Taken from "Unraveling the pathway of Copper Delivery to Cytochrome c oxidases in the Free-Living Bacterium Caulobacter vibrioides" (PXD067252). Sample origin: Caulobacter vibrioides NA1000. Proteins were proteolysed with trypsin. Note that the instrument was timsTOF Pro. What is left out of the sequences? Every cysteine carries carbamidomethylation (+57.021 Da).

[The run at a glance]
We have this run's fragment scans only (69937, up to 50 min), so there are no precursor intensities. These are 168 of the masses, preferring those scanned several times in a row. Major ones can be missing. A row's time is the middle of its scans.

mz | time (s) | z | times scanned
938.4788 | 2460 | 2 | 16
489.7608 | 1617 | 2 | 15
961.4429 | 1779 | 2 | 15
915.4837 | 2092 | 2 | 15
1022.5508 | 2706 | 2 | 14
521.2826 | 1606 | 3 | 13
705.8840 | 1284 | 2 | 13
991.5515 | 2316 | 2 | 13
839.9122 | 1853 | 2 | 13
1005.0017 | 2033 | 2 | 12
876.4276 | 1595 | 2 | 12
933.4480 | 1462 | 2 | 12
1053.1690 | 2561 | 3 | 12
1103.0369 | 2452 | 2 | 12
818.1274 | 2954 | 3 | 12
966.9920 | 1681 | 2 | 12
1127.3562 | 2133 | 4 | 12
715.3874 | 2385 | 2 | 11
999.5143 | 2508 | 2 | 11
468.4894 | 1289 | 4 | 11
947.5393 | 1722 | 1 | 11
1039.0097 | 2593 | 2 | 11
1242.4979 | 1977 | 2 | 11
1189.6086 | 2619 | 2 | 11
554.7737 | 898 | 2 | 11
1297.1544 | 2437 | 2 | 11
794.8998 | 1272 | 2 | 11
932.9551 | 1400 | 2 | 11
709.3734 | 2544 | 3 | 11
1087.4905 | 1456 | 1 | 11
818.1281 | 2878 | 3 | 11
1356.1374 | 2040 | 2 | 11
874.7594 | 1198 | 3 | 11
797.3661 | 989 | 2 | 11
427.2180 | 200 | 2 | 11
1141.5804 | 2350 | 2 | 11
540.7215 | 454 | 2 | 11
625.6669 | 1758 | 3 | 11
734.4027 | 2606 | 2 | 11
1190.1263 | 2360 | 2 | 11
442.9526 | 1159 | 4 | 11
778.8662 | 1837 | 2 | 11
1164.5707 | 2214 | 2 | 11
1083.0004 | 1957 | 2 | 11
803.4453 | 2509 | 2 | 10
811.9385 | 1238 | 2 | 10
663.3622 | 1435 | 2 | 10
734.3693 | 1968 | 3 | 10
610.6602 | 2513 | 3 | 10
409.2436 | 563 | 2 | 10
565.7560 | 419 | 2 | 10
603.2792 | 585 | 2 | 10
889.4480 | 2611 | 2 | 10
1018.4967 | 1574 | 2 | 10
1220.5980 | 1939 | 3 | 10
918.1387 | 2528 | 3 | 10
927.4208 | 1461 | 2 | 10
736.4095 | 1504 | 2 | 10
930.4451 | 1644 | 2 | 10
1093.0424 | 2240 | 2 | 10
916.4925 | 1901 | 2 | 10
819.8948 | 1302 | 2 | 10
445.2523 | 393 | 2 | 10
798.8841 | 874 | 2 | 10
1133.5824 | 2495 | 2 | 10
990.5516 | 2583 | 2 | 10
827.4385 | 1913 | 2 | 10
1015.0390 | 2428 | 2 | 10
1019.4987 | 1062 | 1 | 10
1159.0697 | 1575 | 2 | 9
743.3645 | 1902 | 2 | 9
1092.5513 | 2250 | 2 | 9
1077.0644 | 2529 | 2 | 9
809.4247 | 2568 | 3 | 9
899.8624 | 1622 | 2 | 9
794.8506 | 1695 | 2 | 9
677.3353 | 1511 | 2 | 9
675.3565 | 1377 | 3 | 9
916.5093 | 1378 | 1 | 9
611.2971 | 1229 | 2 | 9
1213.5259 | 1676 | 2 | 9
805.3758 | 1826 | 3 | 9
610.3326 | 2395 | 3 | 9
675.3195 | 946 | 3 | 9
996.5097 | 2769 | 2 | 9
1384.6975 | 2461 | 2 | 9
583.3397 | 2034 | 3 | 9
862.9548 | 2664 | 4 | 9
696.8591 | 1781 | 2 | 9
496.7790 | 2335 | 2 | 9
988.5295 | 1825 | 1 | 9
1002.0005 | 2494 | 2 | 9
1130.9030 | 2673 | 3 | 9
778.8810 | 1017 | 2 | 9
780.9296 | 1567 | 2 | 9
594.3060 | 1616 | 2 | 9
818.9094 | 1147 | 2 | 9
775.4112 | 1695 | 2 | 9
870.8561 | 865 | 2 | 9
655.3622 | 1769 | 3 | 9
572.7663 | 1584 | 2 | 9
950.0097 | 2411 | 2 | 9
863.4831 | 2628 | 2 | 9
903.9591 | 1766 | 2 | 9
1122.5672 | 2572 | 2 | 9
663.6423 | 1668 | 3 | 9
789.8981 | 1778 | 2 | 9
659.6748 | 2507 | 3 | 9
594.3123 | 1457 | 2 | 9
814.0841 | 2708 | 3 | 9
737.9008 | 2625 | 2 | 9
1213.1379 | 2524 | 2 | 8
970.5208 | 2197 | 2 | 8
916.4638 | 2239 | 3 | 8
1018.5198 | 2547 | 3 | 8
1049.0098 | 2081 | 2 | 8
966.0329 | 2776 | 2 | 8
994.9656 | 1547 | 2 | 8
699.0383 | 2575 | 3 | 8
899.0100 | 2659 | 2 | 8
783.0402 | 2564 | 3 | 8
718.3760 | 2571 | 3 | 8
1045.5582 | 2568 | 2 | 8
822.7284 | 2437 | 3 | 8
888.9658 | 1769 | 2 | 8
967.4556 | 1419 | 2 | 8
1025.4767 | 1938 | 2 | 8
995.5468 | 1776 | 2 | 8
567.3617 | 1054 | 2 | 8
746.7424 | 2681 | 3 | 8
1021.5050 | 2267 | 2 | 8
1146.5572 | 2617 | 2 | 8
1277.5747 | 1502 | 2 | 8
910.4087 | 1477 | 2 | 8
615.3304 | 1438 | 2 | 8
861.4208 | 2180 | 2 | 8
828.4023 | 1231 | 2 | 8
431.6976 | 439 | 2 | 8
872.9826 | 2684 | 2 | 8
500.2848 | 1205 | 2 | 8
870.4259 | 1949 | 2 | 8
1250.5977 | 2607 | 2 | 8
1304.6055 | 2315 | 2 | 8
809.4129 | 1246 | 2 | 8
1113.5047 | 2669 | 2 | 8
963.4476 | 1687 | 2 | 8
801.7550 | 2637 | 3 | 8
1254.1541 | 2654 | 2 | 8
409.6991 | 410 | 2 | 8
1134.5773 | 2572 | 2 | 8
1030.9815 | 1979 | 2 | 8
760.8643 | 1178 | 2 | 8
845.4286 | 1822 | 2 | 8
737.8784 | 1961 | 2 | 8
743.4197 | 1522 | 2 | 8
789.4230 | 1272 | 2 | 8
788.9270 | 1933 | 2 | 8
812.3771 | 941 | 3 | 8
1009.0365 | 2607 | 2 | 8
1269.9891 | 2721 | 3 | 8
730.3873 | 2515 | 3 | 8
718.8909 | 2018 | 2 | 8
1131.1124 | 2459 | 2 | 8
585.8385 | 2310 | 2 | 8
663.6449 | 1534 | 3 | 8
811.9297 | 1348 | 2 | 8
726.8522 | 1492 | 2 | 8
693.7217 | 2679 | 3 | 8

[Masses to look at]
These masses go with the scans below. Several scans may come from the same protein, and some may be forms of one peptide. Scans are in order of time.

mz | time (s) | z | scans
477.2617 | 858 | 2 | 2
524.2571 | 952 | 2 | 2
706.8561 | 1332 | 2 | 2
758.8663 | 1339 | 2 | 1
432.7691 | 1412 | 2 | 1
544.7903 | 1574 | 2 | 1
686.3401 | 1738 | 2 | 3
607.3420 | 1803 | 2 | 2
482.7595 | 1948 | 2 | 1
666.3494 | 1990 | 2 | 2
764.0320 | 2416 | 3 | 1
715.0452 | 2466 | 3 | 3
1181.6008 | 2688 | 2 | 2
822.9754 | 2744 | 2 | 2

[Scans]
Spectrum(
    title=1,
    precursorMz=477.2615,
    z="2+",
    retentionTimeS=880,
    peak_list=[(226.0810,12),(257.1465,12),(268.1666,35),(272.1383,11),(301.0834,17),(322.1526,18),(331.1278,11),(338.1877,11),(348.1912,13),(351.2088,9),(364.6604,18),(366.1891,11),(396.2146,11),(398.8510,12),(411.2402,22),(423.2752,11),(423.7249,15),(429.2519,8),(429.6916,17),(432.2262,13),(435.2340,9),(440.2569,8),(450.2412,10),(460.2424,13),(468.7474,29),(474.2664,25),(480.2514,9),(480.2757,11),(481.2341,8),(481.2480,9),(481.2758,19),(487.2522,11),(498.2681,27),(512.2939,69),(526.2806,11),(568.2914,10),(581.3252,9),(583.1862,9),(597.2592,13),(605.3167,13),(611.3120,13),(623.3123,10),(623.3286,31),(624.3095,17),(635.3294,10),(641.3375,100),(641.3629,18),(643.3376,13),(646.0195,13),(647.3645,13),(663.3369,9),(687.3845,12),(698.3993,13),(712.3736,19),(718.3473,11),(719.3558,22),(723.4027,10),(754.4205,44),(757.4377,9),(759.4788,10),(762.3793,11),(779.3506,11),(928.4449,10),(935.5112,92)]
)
Best match: QAIETHVR
P(correct): 98%
Competing matches: none found
Protein: Replicative DNA helicase (CCNA_01737, A0A0H3C7A8)
Explained peaks: 411.2402 = y3; 468.7474 = prec-NH3++; 512.2939 = y4; 623.3286 = y5-H2O; 624.3095 = y5-NH3; 641.3375 = y5; 754.4205 = y6; 762.3793 = b7-NH3

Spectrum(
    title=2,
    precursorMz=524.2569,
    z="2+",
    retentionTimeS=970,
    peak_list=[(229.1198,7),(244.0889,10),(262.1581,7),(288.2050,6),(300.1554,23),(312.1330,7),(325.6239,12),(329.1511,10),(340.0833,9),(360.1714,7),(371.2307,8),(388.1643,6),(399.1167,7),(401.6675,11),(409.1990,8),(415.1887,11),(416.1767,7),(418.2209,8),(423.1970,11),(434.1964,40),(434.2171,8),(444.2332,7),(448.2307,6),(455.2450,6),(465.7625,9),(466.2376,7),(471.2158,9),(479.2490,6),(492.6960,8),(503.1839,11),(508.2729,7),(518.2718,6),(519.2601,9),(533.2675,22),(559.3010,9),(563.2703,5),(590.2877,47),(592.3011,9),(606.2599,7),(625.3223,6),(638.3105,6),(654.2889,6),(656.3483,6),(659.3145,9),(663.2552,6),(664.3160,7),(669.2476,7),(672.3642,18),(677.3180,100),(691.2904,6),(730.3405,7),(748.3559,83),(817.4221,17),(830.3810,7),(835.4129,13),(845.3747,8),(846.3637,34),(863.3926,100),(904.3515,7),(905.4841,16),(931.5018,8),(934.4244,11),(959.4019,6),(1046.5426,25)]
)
Best match: LADASGVSGDR
P(correct): 99%
Competing matches: none found
Protein: Replicative DNA helicase (CCNA_01737, A0A0H3C7A8)
Explained peaks: 300.1554 = b3; 329.1511 = y3-H2O; 423.1970 = y9-H2O++; 434.1964 = y4; 533.2675 = y5; 590.2877 = y6; 659.3145 = y7-H2O; 677.3180 = y7; 730.3405 = y8-H2O; 748.3559 = y8; 845.3747 = y9-H2O; 846.3637 = y9-NH3; 863.3926 = y9; 934.4244 = y10

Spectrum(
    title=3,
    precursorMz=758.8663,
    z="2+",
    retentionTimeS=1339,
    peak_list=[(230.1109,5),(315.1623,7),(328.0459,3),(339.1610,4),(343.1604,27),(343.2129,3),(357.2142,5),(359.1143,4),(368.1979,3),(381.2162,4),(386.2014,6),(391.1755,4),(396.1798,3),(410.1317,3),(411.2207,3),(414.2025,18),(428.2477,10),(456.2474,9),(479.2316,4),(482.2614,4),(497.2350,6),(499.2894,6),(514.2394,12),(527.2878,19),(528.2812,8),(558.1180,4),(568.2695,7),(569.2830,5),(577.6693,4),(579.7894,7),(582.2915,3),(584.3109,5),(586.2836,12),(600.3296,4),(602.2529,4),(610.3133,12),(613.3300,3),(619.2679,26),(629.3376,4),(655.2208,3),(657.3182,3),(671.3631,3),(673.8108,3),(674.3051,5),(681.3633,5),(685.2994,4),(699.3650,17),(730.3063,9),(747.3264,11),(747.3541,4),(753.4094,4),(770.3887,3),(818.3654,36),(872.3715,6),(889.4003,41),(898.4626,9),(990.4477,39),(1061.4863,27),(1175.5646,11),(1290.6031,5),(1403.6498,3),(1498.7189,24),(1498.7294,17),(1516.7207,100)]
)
Best match: IGGDIATAAQGGNDEK
P(correct): 99%
Competing matches: none found
Protein: Replicative DNA helicase (CCNA_01737, A0A0H3C7A8)
Explained peaks: 343.1604 = b4; 357.2142 = IATA internal; 428.2477 = a5; 456.2474 = b5; 499.2894 = a6; 527.2878 = b6; 610.3133 = b7-H2O; 619.2679 = y6; 673.8108 = y14++; 681.3633 = b8-H2O; 699.3650 = b8; 730.3063 = y7-NH3; 747.3264 = y7; 818.3654 = y8; 872.3715 = y9-NH3; 889.4003 = y9; 898.4626 = b10; 990.4477 = y10; 1061.4863 = y11; 1403.6498 = y15; 1516.7207 = prec

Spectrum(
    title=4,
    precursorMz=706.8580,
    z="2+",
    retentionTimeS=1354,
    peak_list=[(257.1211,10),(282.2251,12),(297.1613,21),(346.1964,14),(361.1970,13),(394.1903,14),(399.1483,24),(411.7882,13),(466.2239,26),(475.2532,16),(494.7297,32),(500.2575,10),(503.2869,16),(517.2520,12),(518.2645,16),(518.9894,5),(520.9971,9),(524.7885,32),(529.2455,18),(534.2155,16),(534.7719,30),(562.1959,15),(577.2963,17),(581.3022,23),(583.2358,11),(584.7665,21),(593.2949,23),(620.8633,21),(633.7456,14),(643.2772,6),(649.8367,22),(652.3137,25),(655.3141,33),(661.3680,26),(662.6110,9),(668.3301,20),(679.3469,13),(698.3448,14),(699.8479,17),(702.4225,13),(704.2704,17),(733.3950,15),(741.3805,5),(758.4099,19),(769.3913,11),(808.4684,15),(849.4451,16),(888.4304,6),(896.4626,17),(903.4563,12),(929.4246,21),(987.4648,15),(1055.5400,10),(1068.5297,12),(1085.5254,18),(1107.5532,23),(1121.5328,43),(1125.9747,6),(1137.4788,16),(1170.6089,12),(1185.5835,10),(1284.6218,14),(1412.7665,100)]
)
Best match: KYAYEIQPDGTK
P(correct): 90%
Competing matches: none found
Protein: Replicative DNA helicase (CCNA_01737, A0A0H3C7A8)
Explained peaks: 517.2520 = y9-NH3++; 655.3141 = b5; 698.3448 = prec-NH3++; 741.3805 = y7-NH3; 758.4099 = y7; 896.4626 = b7; 1284.6218 = y11

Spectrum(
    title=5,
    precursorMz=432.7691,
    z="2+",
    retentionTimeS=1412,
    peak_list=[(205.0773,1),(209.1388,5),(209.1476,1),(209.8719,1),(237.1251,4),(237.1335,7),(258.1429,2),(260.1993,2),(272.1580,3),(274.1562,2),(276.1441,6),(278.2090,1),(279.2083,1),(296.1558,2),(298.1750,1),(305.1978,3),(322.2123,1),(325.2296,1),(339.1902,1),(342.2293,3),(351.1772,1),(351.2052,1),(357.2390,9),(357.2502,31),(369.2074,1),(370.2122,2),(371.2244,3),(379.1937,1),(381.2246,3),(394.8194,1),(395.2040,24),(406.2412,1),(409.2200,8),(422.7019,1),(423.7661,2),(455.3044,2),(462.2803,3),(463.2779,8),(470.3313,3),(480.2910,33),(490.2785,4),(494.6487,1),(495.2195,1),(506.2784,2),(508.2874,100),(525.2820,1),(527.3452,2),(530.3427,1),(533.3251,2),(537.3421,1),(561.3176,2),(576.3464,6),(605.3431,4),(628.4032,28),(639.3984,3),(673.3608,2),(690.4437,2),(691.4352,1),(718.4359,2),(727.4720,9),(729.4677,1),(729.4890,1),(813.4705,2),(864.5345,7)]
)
Best match: HVTGLPIK
P(correct): 99%
Competing matches: none found
Protein: Signal recognition particle protein (srp, A0A0H3CCF4)
Explained peaks: 209.1388 = a2; 237.1335 = b2; 258.1429 = VTG internal; 260.1993 = y2; 272.1580 = TGL internal; 357.2502 = y3; 395.2040 = b4; 423.7661 = prec-H2O++; 470.3313 = y4; 480.2910 = a5; 490.2785 = b5-H2O; 508.2874 = b5; 527.3452 = y5; 605.3431 = b6; 628.4032 = y6; 718.4359 = b7; 727.4720 = y7; 864.5345 = prec

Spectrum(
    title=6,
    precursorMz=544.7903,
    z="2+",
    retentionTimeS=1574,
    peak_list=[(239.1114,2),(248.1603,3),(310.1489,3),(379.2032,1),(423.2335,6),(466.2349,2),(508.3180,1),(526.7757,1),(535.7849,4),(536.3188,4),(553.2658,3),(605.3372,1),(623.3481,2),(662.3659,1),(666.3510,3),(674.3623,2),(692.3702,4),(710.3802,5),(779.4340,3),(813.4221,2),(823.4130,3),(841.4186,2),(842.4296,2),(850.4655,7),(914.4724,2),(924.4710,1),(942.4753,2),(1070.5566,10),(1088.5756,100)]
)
Best match: unassigned

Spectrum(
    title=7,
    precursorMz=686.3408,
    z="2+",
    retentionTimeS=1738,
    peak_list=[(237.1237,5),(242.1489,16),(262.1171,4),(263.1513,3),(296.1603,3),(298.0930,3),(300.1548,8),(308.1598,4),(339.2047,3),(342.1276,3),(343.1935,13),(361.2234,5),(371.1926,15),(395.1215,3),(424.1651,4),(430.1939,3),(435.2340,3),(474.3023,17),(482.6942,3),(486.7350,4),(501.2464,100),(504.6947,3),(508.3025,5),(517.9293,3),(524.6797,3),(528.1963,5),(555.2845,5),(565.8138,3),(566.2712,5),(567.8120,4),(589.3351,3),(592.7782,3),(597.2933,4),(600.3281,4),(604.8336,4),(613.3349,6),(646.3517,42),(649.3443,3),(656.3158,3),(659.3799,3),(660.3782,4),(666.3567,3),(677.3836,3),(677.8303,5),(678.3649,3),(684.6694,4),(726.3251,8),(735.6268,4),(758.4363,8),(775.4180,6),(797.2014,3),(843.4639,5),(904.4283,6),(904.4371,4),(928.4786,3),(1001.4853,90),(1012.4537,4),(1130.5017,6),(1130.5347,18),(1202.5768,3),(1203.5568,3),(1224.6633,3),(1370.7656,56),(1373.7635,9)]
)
Best match: GLAEPEEGDLVSR
P(correct): 99%
Competing matches: none found
Protein: Palmitoyl-protein thioesterase ABHD10, mitochondrial (CCNA_01105, A0A0H3C5J8)
Explained peaks: 242.1489 = b3; 361.2234 = y3; 371.1926 = b4; 474.3023 = y4; 501.2464 = y9++; 528.1963 = PEEGD internal; 589.3351 = y5; 592.7782 = y11-NH3++; 597.2933 = b6; 646.3517 = y6; 677.8303 = prec-NH3++; 726.3251 = b7; 904.4371 = y8; 1001.4853 = y9; 1130.5347 = y10

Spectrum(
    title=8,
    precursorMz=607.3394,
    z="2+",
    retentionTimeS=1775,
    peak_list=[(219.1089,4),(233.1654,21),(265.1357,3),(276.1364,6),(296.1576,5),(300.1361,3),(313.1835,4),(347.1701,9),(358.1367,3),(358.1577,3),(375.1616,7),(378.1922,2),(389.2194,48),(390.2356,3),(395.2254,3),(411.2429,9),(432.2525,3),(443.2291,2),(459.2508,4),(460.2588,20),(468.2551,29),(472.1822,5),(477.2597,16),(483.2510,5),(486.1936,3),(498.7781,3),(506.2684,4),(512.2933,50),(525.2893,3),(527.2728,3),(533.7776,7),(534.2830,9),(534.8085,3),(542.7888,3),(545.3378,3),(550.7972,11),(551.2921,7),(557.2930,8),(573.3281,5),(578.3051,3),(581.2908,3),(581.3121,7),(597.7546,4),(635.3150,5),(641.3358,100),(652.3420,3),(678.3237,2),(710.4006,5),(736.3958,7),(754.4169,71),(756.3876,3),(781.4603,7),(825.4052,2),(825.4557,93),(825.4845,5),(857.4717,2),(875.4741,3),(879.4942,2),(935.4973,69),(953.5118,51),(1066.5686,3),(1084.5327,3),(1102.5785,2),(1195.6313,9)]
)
Against scan 1, the neutral mass is about 260.16 Da heavier. The peaks in common include scan 1's y3, y4, y5 and y6.
Best match: LFQAIETHVR
P(correct): 99%
Competing matches: none found
Protein: Replicative DNA helicase (CCNA_01737, A0A0H3C7A8)
Explained peaks: 233.1654 = a2; 313.1835 = QAI internal; 347.1701 = FQA internal; 389.2194 = b3; 411.2429 = y3; 443.2291 = b4-NH3; 460.2588 = b4; 468.2551 = y8-H2O++; 477.2597 = y8++; 512.2933 = y4; 550.7972 = y9++; 573.3281 = b5; 641.3358 = y5; 736.3958 = y6-H2O; 754.4169 = y6; 825.4557 = y7; 935.4973 = y8-H2O; 953.5118 = y8

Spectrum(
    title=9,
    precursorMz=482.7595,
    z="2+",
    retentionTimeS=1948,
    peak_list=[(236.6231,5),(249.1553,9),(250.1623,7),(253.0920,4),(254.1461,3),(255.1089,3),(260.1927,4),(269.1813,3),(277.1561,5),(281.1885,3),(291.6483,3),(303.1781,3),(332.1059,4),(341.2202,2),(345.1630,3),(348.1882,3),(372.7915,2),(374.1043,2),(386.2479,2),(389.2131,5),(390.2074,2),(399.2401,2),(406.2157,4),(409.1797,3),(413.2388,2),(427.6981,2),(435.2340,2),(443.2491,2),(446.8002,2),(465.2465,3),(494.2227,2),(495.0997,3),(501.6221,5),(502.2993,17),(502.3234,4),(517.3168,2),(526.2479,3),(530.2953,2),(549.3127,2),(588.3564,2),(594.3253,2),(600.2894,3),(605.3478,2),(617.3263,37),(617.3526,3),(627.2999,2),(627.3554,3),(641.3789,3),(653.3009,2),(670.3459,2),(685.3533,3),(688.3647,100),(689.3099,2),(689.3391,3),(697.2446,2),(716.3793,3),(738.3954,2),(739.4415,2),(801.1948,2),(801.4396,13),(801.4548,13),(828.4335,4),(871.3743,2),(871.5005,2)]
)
Best match: YLADLVDR
P(correct): 99%
Competing matches: none found
Protein: Replicative DNA helicase (CCNA_01737, A0A0H3C7A8)
Explained peaks: 249.1553 = a2; 277.1561 = b2; 348.1882 = b3; 389.2131 = y3; 413.2388 = LADL internal; 502.2993 = y4; 600.2894 = y5-NH3; 617.3263 = y5; 670.3459 = y6-H2O; 688.3647 = y6; 801.4396 = y7

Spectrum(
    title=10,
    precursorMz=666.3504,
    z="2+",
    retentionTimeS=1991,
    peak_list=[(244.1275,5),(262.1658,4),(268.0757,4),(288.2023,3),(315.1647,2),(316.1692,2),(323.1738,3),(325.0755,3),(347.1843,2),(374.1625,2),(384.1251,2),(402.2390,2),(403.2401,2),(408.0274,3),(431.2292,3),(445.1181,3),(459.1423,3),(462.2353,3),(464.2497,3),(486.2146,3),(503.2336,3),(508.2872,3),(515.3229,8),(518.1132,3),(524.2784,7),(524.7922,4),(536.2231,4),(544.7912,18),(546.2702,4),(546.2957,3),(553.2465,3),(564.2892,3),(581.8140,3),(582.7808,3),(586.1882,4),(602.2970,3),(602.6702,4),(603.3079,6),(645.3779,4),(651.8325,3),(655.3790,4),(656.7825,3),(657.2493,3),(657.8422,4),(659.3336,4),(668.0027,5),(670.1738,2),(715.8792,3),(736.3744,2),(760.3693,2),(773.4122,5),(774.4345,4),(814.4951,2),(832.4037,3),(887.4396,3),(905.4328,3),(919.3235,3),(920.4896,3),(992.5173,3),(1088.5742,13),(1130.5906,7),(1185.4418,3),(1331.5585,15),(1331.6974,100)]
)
Best match: KDPAFEELGGLR
P(correct): 99%
Competing matches: none found
Protein: Replicative DNA helicase (CCNA_01737, A0A0H3C7A8)
Explained peaks: 244.1275 = b2; 288.2023 = y2; 323.1738 = b3-H2O; 402.2390 = y4; 515.3229 = y5; 544.7912 = y10++; 602.2970 = y11++; 657.8422 = prec-NH3++; 773.4122 = y7; 920.4896 = y8; 1088.5742 = y10; 1331.6974 = prec

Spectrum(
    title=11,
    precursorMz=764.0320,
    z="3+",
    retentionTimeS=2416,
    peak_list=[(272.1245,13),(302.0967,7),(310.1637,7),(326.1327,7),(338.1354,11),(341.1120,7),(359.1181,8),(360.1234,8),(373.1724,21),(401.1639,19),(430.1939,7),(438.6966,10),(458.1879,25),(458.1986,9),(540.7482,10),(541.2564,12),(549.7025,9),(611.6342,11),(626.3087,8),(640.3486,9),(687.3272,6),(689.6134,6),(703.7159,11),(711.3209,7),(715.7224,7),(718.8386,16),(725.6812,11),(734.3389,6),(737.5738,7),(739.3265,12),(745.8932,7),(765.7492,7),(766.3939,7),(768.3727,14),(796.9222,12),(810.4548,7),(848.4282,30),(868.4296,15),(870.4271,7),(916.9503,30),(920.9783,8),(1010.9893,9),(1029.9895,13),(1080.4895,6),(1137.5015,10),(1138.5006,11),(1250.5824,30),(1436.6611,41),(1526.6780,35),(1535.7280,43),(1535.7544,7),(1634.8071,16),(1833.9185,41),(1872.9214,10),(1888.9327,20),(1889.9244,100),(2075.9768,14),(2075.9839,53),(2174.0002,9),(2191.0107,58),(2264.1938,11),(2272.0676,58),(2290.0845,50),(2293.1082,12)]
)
Best match: VDGEGPTVVWLGGFHSDMTGTK
P(correct): 99%
Competing matches: none found
Protein: Palmitoyl-protein thioesterase ABHD10, mitochondrial (CCNA_01105, A0A0H3C5J8)
Explained peaks: 272.1245 = b3; 302.0967 = DGE internal; 359.1181 = DGEG internal; 373.1724 = a4; 401.1639 = b4; 430.1939 = a5; 438.6966 = y8++; 458.1879 = b5; 540.7482 = y10++; 718.8386 = y13++; 739.3265 = y7; 768.3727 = y14++; 868.4296 = y16++; 916.9503 = y17++; 1029.9895 = y20-NH3++; 1080.4895 = y10; 1137.5015 = y11; 1138.5006 = y11 isotope; 1250.5824 = y12; 1436.6611 = y13; 1535.7280 = y14; 1634.8071 = y15; 1872.9214 = y18-NH3; 1889.9244 = y18; 2075.9839 = y20; 2174.0002 = y21-NH3; 2191.0107 = y21; 2290.0845 = prec

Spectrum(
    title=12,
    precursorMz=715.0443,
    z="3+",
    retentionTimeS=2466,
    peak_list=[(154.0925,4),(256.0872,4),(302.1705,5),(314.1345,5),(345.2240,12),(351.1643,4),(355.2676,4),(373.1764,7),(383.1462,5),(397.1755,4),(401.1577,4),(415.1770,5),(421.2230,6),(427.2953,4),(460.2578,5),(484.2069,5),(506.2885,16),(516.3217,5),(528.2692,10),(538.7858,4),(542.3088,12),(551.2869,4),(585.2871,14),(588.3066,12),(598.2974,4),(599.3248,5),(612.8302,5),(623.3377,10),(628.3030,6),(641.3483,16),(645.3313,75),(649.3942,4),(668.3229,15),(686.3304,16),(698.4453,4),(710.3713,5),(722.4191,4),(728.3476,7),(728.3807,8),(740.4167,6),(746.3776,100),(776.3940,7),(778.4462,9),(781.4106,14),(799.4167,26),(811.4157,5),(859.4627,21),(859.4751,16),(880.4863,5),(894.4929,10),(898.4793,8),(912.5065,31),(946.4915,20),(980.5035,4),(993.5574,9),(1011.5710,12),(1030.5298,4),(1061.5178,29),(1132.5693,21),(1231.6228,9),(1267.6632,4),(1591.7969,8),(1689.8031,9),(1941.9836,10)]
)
Best match: IASPSETILVADSLTGQDAVR
P(correct): 99%
Competing matches: none found
Protein: Signal recognition particle protein (srp, A0A0H3CCF4)
Explained peaks: 302.1705 = SLT internal; 314.1345 = PSE internal; 345.2240 = y3; 421.2230 = y8-H2O++; 460.2578 = y4; 528.2692 = PSETI internal; 585.2871 = b6; 588.3066 = y5; 628.3030 = y6-NH3; 641.3483 = PSETIL internal; 645.3313 = y6; 668.3229 = b7-H2O; 686.3304 = b7; 746.3776 = y7; 781.4106 = b8-H2O; 799.4167 = b8; 859.4627 = y8; 894.4929 = b9-H2O; 912.5065 = b9; 946.4915 = y9; 993.5574 = b10-H2O; 1011.5710 = b10; 1061.5178 = y10; 1132.5693 = y11; 1231.6228 = y12; 1941.9836 = y19-NH3

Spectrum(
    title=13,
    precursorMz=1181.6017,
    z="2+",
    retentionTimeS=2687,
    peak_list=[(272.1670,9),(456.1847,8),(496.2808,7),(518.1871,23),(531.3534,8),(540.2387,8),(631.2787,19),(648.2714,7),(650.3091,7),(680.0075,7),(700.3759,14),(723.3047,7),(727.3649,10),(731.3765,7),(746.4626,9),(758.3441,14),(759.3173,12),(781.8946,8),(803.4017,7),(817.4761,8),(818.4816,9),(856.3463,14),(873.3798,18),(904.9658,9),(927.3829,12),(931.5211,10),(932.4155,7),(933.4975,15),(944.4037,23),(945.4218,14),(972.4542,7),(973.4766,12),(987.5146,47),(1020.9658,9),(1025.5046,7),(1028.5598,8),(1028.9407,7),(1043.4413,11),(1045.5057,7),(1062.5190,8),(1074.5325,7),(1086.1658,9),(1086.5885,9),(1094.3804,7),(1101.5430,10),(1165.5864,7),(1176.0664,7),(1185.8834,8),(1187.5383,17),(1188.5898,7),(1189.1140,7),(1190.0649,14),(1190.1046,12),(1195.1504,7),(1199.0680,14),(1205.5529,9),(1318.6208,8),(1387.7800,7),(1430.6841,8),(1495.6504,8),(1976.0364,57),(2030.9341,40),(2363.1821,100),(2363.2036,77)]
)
Best match: DAAMELQNAPLYIDATGGISIAK
P(correct): 90%
Competing matches: none found
Protein: Replicative DNA helicase (CCNA_01737, A0A0H3C7A8)
Explained peaks: 518.1871 = b5; 531.3534 = y5; 631.2787 = b6; 759.3173 = b7; 817.4761 = y9; 856.3463 = b8-NH3; 873.3798 = b8; 927.3829 = b9-NH3; 944.4037 = b9; 987.5146 = y19++; 1028.5598 = y11-NH3; 1430.6841 = b13

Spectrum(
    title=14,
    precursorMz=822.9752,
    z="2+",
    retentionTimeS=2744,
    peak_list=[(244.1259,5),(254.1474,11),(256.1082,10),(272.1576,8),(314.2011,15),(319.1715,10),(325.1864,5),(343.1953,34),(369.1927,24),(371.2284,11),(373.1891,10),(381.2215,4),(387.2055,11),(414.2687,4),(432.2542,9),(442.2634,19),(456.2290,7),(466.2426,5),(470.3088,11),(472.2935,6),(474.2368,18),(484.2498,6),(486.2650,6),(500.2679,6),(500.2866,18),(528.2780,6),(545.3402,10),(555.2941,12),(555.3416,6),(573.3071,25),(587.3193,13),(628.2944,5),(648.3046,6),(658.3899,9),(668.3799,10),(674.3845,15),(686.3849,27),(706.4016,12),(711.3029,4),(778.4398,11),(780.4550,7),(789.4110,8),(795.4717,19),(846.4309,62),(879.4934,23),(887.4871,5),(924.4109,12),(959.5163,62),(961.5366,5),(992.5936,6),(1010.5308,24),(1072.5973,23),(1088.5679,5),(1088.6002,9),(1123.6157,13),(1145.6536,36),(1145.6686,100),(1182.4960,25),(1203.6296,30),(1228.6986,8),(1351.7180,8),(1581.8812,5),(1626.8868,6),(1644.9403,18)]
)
Best match: WSILPGPVPIDVPVR
P(correct): 85%
Competing matches: anything else [15%]
Protein: Palmitoyl-protein thioesterase ABHD10, mitochondrial (CCNA_01105, A0A0H3C5J8)
Explained peaks: 256.1082 = b2-H2O; 369.1927 = b3-H2O; 387.2055 = b3; 470.3088 = y4; 472.2935 = a4; 500.2866 = b4; 778.4398 = y7-NH3; 795.4717 = y7; 1145.6686 = y11; 1644.9403 = prec
Another precursor seems to contribute: VTAAVMIIGDEILSGR (2+), giving 319.1715 = y3; 343.1953 = b4; 432.2542 = y4; 442.2634 = b5; 545.3402 = y5; 573.3071 = b6; 674.3845 = y6; 789.4110 = y7; 846.4309 = y8; 959.5163 = y9; 1072.5973 = y10

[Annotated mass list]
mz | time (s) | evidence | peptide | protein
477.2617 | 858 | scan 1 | QAIETHVR | Replicative DNA helicase (A0A0H3C7A8)
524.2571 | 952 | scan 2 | LADASGVSGDR | Replicative DNA helicase (A0A0H3C7A8)
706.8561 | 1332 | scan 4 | KYAYEIQPDGTK | Replicative DNA helicase (A0A0H3C7A8)
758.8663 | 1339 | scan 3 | IGGDIATAAQGGNDEK | Replicative DNA helicase (A0A0H3C7A8)
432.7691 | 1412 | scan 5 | HVTGLPIK | srp
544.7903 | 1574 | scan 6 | unknown | -
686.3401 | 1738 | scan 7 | GLAEPEEGDLVSR | Palmitoyl-protein thioesterase ABHD10, mitochondrial (A0A0H3C5J8)
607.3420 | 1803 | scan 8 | LFQAIETHVR | Replicative DNA helicase (A0A0H3C7A8)
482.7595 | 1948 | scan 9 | YLADLVDR | Replicative DNA helicase (A0A0H3C7A8)
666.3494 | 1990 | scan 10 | KDPAFEELGGLR | Replicative DNA helicase (A0A0H3C7A8)
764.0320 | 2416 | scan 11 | VDGEGPTVVWLGGFHSDMTGTK | Palmitoyl-protein thioesterase ABHD10, mitochondrial (A0A0H3C5J8)
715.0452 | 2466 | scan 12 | IASPSETILVADSLTGQDAVR | srp
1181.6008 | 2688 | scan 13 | DAAMELQNAPLYIDATGGISIAK | Replicative DNA helicase (A0A0H3C7A8)
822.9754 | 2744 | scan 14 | WSILPGPVPIDVPVR | Palmitoyl-protein thioesterase ABHD10, mitochondrial (A0A0H3C5J8)

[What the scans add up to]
- Scans 1, 2, 3, 4, 8, 9, 10 and 13: 8 peptides of Replicative DNA helicase (CCNA_01737, A0A0H3C7A8). These scans cover residues 65-74, 90-109, 135-150, 248-259, 284-294 and 310-332 of its 507 residues.
- Scans 5 and 12: 2 peptides of Signal recognition particle protein (srp, A0A0H3CCF4). These scans cover residues 212-232 and 265-272 of its 508 residues.
- Scans 7, 11 and 14: 3 peptides of Palmitoyl-protein thioesterase ABHD10, mitochondrial (CCNA_01105, A0A0H3C5J8). These scans cover residues 21-42, 178-192 and 249-261 of its 290 residues.